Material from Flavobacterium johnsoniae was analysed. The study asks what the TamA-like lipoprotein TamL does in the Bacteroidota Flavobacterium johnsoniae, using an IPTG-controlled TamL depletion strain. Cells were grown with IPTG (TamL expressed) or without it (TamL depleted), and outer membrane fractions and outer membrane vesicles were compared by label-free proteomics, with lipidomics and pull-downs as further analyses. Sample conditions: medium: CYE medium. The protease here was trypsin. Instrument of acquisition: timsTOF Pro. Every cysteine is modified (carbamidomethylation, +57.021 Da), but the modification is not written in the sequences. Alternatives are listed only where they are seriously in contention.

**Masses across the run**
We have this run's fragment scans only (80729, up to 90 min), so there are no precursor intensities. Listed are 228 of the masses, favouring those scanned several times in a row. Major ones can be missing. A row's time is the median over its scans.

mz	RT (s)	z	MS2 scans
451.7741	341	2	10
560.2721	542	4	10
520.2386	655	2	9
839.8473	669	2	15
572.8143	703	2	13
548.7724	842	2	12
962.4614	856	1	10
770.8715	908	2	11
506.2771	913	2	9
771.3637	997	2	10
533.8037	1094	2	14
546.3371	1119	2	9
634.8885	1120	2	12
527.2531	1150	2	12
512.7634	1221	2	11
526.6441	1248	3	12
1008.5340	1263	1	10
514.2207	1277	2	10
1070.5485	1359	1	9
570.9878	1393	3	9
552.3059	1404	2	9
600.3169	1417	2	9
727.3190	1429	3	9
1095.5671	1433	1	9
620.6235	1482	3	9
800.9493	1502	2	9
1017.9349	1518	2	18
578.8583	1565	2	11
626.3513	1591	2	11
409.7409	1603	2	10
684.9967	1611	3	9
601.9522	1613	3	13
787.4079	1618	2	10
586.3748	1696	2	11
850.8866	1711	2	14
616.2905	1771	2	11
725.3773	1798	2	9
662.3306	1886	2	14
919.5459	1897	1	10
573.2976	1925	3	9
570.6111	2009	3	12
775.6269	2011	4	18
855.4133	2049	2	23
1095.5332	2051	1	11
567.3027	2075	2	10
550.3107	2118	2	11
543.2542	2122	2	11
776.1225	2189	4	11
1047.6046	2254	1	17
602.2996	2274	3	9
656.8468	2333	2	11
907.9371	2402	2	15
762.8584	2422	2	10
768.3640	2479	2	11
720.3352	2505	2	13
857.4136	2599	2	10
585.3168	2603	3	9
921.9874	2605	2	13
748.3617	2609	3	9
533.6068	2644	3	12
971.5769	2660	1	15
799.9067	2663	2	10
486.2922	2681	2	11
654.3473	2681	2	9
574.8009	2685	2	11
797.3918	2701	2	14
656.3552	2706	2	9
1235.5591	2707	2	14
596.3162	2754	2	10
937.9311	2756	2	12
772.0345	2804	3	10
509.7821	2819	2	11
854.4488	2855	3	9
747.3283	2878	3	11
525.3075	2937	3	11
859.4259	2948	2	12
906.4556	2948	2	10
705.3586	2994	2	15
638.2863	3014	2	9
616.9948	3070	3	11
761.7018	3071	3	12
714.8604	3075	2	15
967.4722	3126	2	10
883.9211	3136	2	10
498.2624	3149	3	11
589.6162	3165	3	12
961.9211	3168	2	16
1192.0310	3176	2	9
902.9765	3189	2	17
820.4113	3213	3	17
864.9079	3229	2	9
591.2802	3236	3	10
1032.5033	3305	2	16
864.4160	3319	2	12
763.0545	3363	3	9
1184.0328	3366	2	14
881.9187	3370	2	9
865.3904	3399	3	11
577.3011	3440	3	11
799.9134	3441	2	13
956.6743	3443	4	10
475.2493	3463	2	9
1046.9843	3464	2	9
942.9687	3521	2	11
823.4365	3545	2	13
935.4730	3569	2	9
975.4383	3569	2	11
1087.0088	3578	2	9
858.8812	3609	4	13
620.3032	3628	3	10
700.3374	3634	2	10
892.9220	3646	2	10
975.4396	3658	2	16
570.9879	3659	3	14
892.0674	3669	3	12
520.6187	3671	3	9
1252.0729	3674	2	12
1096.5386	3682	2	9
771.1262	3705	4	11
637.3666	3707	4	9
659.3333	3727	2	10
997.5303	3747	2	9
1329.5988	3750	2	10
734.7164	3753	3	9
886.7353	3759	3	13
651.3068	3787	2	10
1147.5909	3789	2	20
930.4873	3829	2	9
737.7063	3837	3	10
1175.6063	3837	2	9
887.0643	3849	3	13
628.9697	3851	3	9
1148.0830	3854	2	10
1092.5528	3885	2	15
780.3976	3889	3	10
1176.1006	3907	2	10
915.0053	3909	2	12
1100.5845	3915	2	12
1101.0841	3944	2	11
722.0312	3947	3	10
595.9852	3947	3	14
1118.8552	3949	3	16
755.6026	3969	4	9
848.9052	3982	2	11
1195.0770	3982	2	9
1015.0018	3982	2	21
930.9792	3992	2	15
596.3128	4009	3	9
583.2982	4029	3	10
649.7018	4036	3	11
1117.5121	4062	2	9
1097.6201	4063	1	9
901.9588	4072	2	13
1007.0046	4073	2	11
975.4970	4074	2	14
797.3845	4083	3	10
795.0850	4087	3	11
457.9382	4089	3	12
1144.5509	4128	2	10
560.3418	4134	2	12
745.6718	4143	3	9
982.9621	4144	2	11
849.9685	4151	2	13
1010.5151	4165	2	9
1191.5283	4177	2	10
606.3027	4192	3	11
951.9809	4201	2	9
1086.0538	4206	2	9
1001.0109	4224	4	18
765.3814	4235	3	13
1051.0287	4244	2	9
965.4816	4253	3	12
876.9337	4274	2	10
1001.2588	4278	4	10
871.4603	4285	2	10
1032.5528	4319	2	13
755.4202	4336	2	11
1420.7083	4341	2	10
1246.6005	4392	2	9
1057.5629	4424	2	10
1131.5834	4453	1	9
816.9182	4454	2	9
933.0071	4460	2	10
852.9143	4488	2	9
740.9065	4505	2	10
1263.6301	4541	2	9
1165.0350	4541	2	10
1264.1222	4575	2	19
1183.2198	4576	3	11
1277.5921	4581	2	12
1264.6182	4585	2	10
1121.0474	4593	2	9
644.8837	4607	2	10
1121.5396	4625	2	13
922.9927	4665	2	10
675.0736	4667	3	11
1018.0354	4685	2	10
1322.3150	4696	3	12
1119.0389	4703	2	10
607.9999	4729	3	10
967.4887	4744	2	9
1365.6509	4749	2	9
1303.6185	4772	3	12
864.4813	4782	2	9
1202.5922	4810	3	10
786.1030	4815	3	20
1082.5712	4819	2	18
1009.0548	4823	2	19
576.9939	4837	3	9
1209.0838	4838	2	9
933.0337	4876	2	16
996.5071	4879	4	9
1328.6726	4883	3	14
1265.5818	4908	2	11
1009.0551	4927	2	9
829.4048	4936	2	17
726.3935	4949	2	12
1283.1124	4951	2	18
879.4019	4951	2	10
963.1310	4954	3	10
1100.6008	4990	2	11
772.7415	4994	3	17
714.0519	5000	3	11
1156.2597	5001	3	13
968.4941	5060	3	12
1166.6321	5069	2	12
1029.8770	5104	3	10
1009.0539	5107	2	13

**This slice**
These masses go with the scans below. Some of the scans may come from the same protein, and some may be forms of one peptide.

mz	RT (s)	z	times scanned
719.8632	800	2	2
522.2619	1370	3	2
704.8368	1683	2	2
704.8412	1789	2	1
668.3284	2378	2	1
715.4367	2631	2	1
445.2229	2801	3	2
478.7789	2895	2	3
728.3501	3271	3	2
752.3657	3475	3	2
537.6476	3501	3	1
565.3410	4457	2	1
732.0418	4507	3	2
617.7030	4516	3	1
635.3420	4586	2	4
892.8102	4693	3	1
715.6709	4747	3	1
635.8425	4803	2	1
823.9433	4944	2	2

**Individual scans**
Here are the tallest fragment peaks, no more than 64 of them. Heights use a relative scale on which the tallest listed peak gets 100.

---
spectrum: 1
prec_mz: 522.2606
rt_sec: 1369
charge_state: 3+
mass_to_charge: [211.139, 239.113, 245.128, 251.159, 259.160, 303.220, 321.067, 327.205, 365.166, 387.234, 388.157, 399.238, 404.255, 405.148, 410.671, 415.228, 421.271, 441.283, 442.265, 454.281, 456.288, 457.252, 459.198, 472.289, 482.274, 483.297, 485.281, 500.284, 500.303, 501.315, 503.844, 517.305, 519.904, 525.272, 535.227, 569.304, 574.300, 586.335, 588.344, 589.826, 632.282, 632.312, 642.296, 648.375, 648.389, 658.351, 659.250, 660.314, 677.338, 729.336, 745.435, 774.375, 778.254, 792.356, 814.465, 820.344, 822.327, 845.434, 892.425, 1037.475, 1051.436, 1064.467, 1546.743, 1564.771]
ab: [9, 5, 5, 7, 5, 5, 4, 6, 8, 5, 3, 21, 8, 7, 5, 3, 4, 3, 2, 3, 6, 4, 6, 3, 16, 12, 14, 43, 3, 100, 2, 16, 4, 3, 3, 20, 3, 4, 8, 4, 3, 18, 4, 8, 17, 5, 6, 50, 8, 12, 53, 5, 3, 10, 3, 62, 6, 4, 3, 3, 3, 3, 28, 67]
Proposed sequence: RLETCCPFPTKR (confidence 99%)
Source protein: Hypothetical lipoprotein (Fjoh_3511, A5FE51)
Assignments: 501.315 = y4, 1564.771 = precursor, 820.344 = b6, 745.435 = y6, 660.314 = b5, 500.284 = b4, 399.238 = b3, 648.389 = y5, 482.274 = b4-18, 483.297 = y4-18, 404.255 = y3, 251.159 = y4^2+, 459.198 = b7^2+, 327.205 = internal PTK, 387.234 = y3-17, 410.671 = b6^2+, 245.128 = internal PF, 321.067 = internal CC, 642.296 = b5-18, 472.289 = a4, 1064.467 = b8

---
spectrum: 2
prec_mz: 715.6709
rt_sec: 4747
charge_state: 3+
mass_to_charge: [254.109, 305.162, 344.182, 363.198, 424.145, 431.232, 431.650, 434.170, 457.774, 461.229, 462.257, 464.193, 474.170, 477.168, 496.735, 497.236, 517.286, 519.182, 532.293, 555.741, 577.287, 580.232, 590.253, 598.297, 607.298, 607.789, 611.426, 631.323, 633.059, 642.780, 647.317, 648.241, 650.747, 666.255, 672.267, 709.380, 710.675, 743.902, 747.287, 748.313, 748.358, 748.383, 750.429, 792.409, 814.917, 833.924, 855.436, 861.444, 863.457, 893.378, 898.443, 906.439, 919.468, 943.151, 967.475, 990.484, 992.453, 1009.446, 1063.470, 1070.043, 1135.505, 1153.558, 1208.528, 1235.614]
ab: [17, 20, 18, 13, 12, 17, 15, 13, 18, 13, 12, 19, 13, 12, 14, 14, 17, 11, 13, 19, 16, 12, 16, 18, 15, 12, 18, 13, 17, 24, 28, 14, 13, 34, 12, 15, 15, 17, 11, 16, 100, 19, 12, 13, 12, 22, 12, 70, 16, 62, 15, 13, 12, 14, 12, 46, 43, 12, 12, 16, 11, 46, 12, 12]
Proposed sequence: SDMGAGFLNVYELTWEGQK (confidence 99%)
Source protein: Hypothetical lipoprotein (Fjoh_3511, A5FE51)
Assignments: 748.358 = y6, 861.444 = y7, 893.378 = b9, 990.484 = y8, 1153.558 = y9, 992.453 = b10, 666.255 = b7, 647.317 = y5, 833.924 = y14-17^2+, 344.182 = internal ELT, 431.232 = y7^2+, 577.287 = y9^2+, 648.241 = b7-18, 461.229 = y4, 906.439 = y16^2+, 1235.614 = y10-17, 519.182 = b6

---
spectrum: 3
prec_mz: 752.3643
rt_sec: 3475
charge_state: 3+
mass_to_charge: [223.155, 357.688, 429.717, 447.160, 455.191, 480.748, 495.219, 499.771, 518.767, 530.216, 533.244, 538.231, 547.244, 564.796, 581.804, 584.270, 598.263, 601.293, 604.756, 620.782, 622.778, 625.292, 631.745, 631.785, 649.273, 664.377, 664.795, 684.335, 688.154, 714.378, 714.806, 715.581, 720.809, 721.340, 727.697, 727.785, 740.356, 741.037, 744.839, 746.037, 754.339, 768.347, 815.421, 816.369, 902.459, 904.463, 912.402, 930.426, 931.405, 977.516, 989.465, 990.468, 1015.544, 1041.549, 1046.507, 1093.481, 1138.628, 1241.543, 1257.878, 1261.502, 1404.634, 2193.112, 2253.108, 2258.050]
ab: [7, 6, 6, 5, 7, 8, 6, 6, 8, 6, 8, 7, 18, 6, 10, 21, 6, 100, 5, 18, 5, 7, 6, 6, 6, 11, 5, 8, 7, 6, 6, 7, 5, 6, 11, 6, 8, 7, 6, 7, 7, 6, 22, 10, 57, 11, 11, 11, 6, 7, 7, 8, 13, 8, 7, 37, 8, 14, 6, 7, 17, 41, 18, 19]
Proposed sequence: NKEVEESNYFLSTIPNENK (confidence 90%)
Source protein: Hypothetical lipoprotein (Fjoh_4302, A5FBV5)
Assignments: 601.293 = y5, 902.459 = y8, 1093.481 = b9, 815.421 = y7, 584.270 = y5-17, 547.244 = b9^2+, 620.782 = b10^2+, 1015.544 = y9, 912.402 = b8-18, 930.426 = b8, 816.369 = b7, 581.804 = y10^2+, 538.231 = b9-18^2+, 989.465 = b17-17^2+, 455.191 = internal PNEN, 714.378 = y6, 357.688 = y6^2+

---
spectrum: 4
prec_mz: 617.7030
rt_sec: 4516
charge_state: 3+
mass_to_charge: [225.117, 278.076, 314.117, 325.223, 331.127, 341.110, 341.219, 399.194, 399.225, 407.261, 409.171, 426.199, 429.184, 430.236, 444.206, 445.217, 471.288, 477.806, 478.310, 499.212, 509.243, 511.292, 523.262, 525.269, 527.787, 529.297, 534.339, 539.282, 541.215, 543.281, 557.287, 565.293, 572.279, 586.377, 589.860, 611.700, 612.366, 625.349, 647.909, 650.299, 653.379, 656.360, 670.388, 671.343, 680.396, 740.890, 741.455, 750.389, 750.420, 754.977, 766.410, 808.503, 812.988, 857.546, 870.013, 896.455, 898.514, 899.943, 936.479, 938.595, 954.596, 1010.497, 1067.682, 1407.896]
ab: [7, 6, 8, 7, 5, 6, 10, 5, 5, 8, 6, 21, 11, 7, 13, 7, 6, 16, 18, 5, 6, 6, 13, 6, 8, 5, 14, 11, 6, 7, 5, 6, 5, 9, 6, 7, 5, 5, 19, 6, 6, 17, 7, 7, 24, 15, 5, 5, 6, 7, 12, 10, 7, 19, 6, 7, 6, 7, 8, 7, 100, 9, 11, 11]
Proposed sequence: INDTIVQLPAAIDVLKK (confidence 90%)
Source protein: Knr4/Smi1-like domain-containing protein (Fjoh_4614, A5FAZ7)
Assignments: 954.596 = y9, 426.199 = b4-18, 857.546 = y8, 647.909 = y12^2+, 478.310 = y9^2+ 13C, 656.360 = b6, 477.806 = y9^2+, 534.339 = y10^2+, 444.206 = b4, 766.410 = b7-18, 1407.896 = y13, 1067.682 = y10, 539.282 = b5-18, 341.219 = internal IVQ, 754.977 = y14^2+, 611.700 = precursor-18^3+, 589.860 = y11-17^2+, 331.127 = internal NDT, 557.287 = b5, 399.225 = internal AIDV, 529.297 = a5

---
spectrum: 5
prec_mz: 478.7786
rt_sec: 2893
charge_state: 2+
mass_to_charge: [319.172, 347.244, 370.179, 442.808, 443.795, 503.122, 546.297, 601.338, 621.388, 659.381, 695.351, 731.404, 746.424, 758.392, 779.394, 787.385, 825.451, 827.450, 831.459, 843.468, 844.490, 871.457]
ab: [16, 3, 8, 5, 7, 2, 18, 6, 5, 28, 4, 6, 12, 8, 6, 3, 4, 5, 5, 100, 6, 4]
Proposed sequence: IPSINLGSR (confidence 99%)
Source protein: Bacteroides conjugative transposon transposase TnpA-like protein (Fjoh_3593, A5FDV8)
Assignments: 843.468 = y8, 659.381 = y6, 546.297 = y5, 319.172 = y3, 746.424 = y7, 825.451 = y8-18

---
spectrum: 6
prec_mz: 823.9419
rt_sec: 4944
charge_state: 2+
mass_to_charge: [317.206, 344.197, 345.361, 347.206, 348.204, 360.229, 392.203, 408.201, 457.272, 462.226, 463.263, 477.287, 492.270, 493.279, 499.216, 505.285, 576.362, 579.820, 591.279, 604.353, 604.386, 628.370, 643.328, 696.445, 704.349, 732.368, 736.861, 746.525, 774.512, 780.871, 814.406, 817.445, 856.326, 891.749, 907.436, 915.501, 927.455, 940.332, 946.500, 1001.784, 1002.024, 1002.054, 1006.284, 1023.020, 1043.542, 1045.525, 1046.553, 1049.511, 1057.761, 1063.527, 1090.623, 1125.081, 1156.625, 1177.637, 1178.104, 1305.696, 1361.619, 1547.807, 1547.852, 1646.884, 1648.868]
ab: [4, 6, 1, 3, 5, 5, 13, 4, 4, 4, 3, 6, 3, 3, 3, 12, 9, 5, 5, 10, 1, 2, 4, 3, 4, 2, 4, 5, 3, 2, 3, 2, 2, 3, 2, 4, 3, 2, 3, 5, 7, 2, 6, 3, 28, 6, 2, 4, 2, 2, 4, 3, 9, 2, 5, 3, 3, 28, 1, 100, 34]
Proposed sequence: VPFFLPEIIEDTAR (confidence 99%)
Source protein: histidine kinase (Fjoh_0637, A5FM98)
Assignments: 1646.884 = precursor, 1547.807 = y13, 1043.542 = y9, 505.285 = internal PFFL, 604.353 = b5, 1156.625 = y10, 344.197 = b3, 591.279 = y5, 462.226 = y4, 704.349 = y6, 946.500 = y8, 347.206 = y3, 817.445 = y7

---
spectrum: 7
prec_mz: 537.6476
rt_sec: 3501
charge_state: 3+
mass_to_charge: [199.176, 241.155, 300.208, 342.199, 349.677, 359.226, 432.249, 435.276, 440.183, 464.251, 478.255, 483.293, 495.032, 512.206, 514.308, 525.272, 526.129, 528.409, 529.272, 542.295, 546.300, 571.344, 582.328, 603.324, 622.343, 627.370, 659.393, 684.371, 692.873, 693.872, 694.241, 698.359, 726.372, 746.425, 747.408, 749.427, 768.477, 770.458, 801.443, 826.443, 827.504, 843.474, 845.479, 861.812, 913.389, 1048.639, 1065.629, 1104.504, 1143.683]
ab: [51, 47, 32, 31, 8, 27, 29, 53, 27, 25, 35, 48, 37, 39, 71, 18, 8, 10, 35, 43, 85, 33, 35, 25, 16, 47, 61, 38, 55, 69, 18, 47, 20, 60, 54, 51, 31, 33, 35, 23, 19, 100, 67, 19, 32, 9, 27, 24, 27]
Against scan 5, this peptide measures about 654.38 Da heavier. Shared peaks include scan 5's y5, y6, y7 and y8.
Proposed sequence: LIDQGKIPSINLGSR (confidence 99%)
Source protein: Bacteroides conjugative transposon transposase TnpA-like protein (Fjoh_3593, A5FDV8)
Assignments: 843.474 = y8, 546.300 = y5, 659.393 = y6, 746.425 = y7, 692.873 = y13^2+, 749.427 = y14^2+, 684.371 = y13-17^2+, 529.272 = y5-17, 582.328 = internal PSINLG, 571.344 = y11^2+, 342.199 = b3, 432.249 = y4, 1065.629 = b10, 826.443 = y8-17

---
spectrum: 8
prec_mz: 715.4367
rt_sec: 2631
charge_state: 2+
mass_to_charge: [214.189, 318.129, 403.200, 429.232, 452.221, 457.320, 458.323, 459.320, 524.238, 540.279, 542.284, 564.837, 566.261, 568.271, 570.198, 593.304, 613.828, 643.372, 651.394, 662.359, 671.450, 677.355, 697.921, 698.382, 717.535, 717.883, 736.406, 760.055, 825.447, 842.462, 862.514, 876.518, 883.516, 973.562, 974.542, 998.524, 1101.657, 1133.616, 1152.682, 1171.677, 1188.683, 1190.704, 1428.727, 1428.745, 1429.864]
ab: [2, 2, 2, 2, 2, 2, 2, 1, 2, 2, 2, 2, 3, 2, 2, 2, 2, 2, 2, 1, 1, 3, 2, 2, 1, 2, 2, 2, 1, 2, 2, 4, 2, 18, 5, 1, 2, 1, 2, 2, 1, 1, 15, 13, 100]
Proposed sequence: KISKPTIDISSLK (confidence 99%)
Source protein: Uncharacterized protein (SAMN05444388_12331, A0A1M5W4S8)
Assignments: 1429.864 = precursor, 973.562 = y9, 876.518 = y8, 214.189 = a2, 651.394 = y12^2+, 1101.657 = y10, 883.516 = b8, 1171.677 = y11-17, 1152.682 = b11-18, 457.320 = b4, 662.359 = y6, 1188.683 = y11

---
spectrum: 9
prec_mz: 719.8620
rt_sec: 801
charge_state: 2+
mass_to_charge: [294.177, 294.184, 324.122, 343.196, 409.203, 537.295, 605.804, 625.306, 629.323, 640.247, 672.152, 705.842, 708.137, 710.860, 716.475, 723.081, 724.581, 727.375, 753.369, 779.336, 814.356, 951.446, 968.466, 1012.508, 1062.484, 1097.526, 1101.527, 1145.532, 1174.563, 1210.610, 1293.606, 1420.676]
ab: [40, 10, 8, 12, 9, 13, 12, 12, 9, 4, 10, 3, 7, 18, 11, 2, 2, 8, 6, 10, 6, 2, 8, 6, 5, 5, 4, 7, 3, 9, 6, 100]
Proposed sequence: QTIQTNSEKDFK (confidence 99%)
Source protein: histidine kinase (Fjoh_0637, A5FM98)
Assignments: 710.860 = precursor-18^2+, 537.295 = y4, 343.196 = b3, 294.184 = y2, 409.203 = y3, 968.466 = y8, 1145.532 = b10, 1012.508 = b9-18, 753.369 = y6, 1293.606 = y11-17, 951.446 = y8-17

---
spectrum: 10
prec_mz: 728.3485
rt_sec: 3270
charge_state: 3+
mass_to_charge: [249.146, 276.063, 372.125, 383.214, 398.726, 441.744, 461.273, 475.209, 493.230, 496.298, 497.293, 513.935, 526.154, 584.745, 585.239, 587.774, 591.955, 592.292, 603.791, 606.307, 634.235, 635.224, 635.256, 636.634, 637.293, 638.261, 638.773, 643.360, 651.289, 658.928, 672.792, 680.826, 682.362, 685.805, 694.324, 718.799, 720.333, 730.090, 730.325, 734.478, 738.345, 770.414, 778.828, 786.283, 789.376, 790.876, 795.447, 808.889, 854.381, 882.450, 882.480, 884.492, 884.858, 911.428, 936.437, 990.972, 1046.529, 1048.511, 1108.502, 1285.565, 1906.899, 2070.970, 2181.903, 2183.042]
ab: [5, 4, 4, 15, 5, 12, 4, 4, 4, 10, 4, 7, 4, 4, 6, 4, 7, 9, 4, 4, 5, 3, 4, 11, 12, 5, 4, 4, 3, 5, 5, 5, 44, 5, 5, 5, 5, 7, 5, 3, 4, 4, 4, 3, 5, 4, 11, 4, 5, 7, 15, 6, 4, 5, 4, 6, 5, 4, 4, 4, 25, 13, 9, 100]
Proposed sequence: LYSLEKEDCYSIGEIAHR (confidence 90%)
Source protein: Bacteroides conjugative transposon transposase TnpA-like protein (Fjoh_3593, A5FDV8)
Assignments: 2183.042 = precursor, 682.362 = y6, 1906.899 = y16, 882.480 = y8, 383.214 = y3, 441.744 = y8^2+, 795.447 = y7, 496.298 = y4, 685.805 = b11-18^2+, 789.376 = y13^2+, 936.437 = b16^2+, 493.230 = internal YSLE, 606.307 = b5, 651.289 = b10^2+

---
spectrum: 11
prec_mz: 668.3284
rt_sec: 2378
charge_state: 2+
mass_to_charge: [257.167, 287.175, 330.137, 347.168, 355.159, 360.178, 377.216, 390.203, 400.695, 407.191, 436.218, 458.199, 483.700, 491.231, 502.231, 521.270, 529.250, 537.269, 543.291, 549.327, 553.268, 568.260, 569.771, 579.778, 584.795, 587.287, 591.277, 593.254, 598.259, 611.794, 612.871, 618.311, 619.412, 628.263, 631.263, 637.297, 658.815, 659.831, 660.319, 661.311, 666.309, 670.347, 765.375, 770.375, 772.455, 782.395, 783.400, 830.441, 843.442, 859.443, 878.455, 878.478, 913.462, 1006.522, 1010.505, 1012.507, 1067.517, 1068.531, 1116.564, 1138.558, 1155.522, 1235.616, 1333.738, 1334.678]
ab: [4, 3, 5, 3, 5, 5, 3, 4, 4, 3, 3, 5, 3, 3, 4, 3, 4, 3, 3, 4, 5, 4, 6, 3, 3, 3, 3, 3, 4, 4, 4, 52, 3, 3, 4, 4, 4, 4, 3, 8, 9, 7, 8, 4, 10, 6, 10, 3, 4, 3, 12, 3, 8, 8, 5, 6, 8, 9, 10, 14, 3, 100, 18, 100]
Proposed sequence: NSQQLVEDFQK (confidence 90%)
Source protein: DUF1579 domain-containing protein (SAMN05444388_11471, A0A1M5UNX9)
Assignments: 878.455 = y7, 1116.564 = y9-18, 666.309 = y5, 1006.522 = y8, 765.375 = y6, 670.347 = b6, 458.199 = b4, 330.137 = b3, 553.268 = b5-18, 537.269 = y4

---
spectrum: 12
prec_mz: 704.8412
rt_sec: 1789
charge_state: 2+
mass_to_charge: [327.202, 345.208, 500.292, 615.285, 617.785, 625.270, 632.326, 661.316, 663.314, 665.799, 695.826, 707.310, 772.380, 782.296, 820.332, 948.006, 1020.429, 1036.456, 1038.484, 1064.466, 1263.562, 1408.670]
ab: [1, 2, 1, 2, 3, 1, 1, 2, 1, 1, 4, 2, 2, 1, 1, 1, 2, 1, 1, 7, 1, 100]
Against scan 1, this peptide measures about 156.09 Da lighter. Shared peaks include that scan's b4, b6 and b8.
Proposed sequence: RLETCCPFPTK (confidence 90%)
Source protein: Hypothetical lipoprotein (Fjoh_3511, A5FE51)
Assignments: 1408.670 = precursor, 1064.466 = b8, 695.826 = precursor-18^2+, 617.785 = y10-18^2+, 345.208 = y3, 327.202 = y3-18, 820.332 = b6, 500.292 = b4

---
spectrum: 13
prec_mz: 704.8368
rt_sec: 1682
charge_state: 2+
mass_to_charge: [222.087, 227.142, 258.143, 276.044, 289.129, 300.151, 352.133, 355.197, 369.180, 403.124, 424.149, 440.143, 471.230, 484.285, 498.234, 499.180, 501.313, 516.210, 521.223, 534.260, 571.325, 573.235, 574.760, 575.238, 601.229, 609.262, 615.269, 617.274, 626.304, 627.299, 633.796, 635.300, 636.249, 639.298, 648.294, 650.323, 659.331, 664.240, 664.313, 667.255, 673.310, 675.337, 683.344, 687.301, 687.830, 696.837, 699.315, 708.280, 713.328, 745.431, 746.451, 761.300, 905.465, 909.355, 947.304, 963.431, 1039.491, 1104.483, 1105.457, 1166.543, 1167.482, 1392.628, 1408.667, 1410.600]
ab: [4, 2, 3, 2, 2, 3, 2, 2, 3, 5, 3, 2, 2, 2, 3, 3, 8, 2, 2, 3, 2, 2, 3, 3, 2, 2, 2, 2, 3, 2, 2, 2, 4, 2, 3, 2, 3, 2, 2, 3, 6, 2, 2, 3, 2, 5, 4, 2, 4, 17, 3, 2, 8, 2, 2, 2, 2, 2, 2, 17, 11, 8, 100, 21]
Relative to scan 1, this peptide measures about 156.10 Da lighter. Shared peaks include scan 1's y4 and y6. Shifted by that mass: scan 1's b6 to 664.240 (b5 here).
Proposed sequence: LETCCPFPTKR (confidence 99%)
Source protein: Hypothetical lipoprotein (Fjoh_3511, A5FE51)
Assignments: 1408.667 = precursor, 1166.543 = y9, 745.431 = y6, 905.465 = y7, 501.313 = y4, 636.249 = a5, 574.760 = y9-18^2+, 648.294 = y10^2+, 484.285 = y4-17, 761.300 = b6, 609.262 = b10-17^2+, 639.298 = y10-18^2+, 664.240 = b5

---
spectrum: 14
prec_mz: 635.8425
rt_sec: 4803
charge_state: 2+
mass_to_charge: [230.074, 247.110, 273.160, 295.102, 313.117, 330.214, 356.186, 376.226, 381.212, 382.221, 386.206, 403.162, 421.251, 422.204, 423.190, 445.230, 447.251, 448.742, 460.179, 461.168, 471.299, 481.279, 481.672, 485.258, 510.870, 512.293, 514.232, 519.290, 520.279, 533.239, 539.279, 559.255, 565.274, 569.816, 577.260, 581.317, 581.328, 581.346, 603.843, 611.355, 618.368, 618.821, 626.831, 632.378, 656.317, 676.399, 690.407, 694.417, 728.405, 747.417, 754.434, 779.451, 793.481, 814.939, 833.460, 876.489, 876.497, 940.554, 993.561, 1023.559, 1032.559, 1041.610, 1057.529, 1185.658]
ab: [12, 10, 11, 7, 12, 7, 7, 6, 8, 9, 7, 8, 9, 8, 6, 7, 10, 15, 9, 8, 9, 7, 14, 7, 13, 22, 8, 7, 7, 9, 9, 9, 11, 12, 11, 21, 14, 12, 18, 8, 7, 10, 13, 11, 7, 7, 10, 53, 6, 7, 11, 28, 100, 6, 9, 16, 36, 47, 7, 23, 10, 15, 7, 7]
Proposed sequence: NN[+0.9840]TFVISLFSK (confidence 55%); N[+0.9840]NTFVISLFSK (confidence 35%)
The fragments leave the site open.
Source protein: Hypothetical lipoprotein (Fjoh_3511, A5FE51)
Assignments for the first candidate: 793.481 = y7, 694.417 = y6, 940.554 = y8, 512.293 = y9-18^2+, 1041.610 = y9, 581.328 = y5, 626.831 = precursor-18^2+, 230.074 = b2, 569.816 = y10-18^2+, 313.117 = b3-18, 577.260 = b5, 559.255 = b5-18, 460.179 = b4-18, 381.212 = y3, 461.168 = b4-17, 676.399 = y6-18

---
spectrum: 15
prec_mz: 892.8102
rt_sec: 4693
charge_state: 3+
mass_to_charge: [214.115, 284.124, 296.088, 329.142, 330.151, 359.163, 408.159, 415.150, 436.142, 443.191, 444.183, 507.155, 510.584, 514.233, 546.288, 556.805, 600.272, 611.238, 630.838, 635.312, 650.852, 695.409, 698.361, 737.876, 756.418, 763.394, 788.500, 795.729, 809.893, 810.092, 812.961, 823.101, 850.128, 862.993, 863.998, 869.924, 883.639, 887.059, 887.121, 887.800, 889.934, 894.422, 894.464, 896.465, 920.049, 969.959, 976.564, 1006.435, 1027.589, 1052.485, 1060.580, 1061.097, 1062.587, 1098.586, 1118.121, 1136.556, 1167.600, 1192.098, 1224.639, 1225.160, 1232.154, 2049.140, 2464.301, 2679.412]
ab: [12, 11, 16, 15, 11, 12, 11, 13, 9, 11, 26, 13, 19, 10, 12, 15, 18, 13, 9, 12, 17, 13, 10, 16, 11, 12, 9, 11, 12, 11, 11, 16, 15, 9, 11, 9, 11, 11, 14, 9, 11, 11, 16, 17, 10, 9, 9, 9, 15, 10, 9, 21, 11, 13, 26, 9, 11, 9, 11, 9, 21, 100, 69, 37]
Proposed sequence: NVDNNAPDLVLNKNNTFVISLFSK (confidence 90%)
Source protein: Hypothetical lipoprotein (Fjoh_3511, A5FE51)
Assignments: 2049.140 = y18, 1232.154 = y22^2+, 329.142 = b3, 887.121 = precursor-17^3+, 611.238 = b6-17, 214.115 = b2, 809.893 = b15-17^2+, 812.961 = y14^2+, 443.191 = b4, 756.418 = y13^2+, 284.124 = internal APD, 1052.485 = b10, 976.564 = y17^2+, 1060.580 = y19^2+

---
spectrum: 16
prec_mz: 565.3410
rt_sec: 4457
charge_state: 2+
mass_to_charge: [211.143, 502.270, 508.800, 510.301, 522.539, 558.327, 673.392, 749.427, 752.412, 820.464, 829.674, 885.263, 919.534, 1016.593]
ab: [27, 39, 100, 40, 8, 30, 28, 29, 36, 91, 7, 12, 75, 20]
Proposed sequence: none found

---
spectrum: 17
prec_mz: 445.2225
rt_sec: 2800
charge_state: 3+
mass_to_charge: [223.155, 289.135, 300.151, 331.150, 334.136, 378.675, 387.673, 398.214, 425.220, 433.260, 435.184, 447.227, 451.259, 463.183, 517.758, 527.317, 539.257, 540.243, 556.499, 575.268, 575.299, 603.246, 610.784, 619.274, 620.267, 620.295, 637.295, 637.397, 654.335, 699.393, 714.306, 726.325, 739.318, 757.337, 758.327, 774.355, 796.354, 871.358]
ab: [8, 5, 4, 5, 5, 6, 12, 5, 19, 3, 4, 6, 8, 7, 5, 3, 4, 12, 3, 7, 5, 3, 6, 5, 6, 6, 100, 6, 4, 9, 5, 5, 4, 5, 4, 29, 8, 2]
Proposed sequence: IADFIHPDYSR (confidence 99%)
Source protein: Diacylglycerol kinase (ATP) (SAMN05444388_106151, A0A1M7CG43)
Assignments: 637.295 = y5, 774.355 = y6, 425.220 = y3, 540.243 = y4, 387.673 = y6^2+, 575.268 = y9^2+, 463.183 = internal PDYS, 378.675 = y6-18^2+, 620.267 = y5-17, 447.227 = b4, 610.784 = y10^2+, 757.337 = y6-17, 619.274 = y5-18, 517.758 = y8^2+, 300.151 = b3

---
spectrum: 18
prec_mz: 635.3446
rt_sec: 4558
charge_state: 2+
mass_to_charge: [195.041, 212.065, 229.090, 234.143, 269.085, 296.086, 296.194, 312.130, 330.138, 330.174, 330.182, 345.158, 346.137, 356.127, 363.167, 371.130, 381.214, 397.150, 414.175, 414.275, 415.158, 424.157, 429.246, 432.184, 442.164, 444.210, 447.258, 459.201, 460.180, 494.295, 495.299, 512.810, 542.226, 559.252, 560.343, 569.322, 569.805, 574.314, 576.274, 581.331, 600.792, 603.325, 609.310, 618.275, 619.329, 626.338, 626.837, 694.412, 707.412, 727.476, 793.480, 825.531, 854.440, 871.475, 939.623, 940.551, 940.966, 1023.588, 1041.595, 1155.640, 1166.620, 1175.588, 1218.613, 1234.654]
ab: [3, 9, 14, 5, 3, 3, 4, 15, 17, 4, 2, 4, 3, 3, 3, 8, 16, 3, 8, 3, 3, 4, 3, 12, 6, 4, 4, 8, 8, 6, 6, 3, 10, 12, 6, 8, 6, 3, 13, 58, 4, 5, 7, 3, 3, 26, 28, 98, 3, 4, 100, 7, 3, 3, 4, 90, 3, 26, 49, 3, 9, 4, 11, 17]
Proposed sequence: NNTFVISLFSK (confidence 99%)
Source protein: Hypothetical lipoprotein (Fjoh_3511, A5FE51)
Assignments: 793.480 = y7, 694.412 = y6, 940.551 = y8, 581.331 = y5, 1041.595 = y9, 626.837 = precursor-17^2+, 626.338 = precursor-18^2+, 1023.588 = y9-18, 330.138 = b3, 381.214 = y3, 312.130 = b3-18, 229.090 = b2, 576.274 = b5, 559.252 = b5-17, 212.065 = b2-17, 459.201 = b4-18, 460.180 = b4-17, 569.322 = y10-18^2+, 569.805 = y10-17^2+, 494.295 = y4, 234.143 = y2, 447.258 = internal FVIS, 1155.640 = y10, 871.475 = b8-18, 363.167 = internal NTF

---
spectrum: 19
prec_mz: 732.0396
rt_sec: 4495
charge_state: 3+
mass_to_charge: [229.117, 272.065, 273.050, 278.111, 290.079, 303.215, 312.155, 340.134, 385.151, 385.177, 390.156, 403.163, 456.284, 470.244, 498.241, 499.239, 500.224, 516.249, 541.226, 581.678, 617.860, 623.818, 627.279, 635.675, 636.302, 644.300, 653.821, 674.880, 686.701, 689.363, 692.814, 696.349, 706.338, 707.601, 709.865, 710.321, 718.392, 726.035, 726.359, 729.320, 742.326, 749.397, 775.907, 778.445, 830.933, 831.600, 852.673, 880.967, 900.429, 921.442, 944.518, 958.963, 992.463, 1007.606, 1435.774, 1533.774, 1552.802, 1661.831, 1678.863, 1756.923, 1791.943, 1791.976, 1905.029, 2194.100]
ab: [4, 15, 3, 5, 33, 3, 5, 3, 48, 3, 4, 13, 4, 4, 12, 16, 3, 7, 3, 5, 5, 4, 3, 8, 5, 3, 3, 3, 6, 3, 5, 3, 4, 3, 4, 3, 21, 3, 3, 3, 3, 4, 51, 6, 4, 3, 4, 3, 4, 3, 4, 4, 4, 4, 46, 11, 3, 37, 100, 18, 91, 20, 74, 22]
Proposed sequence: ECILQDSDLDKVYQNIIK (confidence 90%)
Source protein: Hypothetical lipoprotein (Fjoh_4302, A5FBV5)
Assignments: 1678.863 = y14, 1791.943 = y15, 1905.029 = y16, 775.907 = y13^2+, 385.151 = b3-18, 1435.774 = y12, 1661.831 = y14-17, 290.079 = b2, 2194.100 = precursor, 718.392 = y12^2+, 272.065 = b2-18, 403.163 = b3, 498.241 = b4-18, 1533.774 = y13-17, 516.249 = b4, 778.445 = y6, 958.963 = b16-18^2+, 229.117 = internal DL, 456.284 = internal LDKV, 830.933 = y14-18^2+, 726.035 = precursor-18^3+, 644.300 = b5, 726.359 = precursor-17^3+, 627.279 = b5-17, 674.880 = y11^2+

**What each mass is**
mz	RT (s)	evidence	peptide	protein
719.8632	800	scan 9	QTIQTNSEKDFK	histidine kinase (A5FM98)
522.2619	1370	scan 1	RLETCCPFPTKR	Hypothetical lipoprotein (A5FE51)
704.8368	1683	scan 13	LETCCPFPTKR	Hypothetical lipoprotein (A5FE51)
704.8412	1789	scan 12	RLETCCPFPTK	Hypothetical lipoprotein (A5FE51)
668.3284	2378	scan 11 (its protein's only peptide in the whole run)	NSQQLVEDFQK	DUF1579 domain-containing protein (A0A1M5UNX9) (rests on one peptide)
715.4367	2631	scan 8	KISKPTIDISSLK	Uncharacterized protein (A0A1M5W4S8)
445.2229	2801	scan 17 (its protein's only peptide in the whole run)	IADFIHPDYSR	Diacylglycerol kinase (ATP) (A0A1M7CG43) (rests on one peptide)
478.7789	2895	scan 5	IPSINLGSR	Bacteroides conjugative transposon transposase TnpA-like protein (A5FDV8)
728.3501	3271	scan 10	LYSLEKEDCYSIGEIAHR	Bacteroides conjugative transposon transposase TnpA-like protein (A5FDV8)
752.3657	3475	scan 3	NKEVEESNYFLSTIPNENK	Hypothetical lipoprotein (A5FBV5)
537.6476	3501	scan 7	LIDQGKIPSINLGSR	Bacteroides conjugative transposon transposase TnpA-like protein (A5FDV8)
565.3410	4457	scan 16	not assigned	-
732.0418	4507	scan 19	ECILQDSDLDKVYQNIIK	Hypothetical lipoprotein (A5FBV5)
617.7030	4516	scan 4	INDTIVQLPAAIDVLKK	Knr4/Smi1-like domain-containing protein (A5FAZ7)
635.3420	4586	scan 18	NNTFVISLFSK	Hypothetical lipoprotein (A5FE51)
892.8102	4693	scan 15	NVDNNAPDLVLNKNNTFVISLFSK	Hypothetical lipoprotein (A5FE51)
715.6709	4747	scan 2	SDMGAGFLNVYELTWEGQK	Hypothetical lipoprotein (A5FE51)
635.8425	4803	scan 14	NN[+0.9840]TFVISLFSK (site uncertain)	Hypothetical lipoprotein (A5FE51)
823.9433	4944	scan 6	VPFFLPEIIEDTAR	histidine kinase (A5FM98)

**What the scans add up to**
- Scans 1, 2, 12, 13, 14, 15 and 18: 6 peptides of Hypothetical lipoprotein (Fjoh_3511, A5FE51). These scans cover residues 26-49 and 94-124 of its 150 residues.
- Scans 3 and 19: 2 peptides of Hypothetical lipoprotein (Fjoh_4302, A5FBV5). These scans cover residues 65-101 of its 153 residues.
- Scans 5, 7 and 10: 3 peptides of Bacteroides conjugative transposon transposase TnpA-like protein (Fjoh_3593, A5FDV8). These scans cover residues 80-94 and 124-141 of its 184 residues.
- Scans 6 and 9: 2 peptides of histidine kinase (Fjoh_0637, A5FM98). These scans cover residues 70-81 and 394-407 of its 813 residues.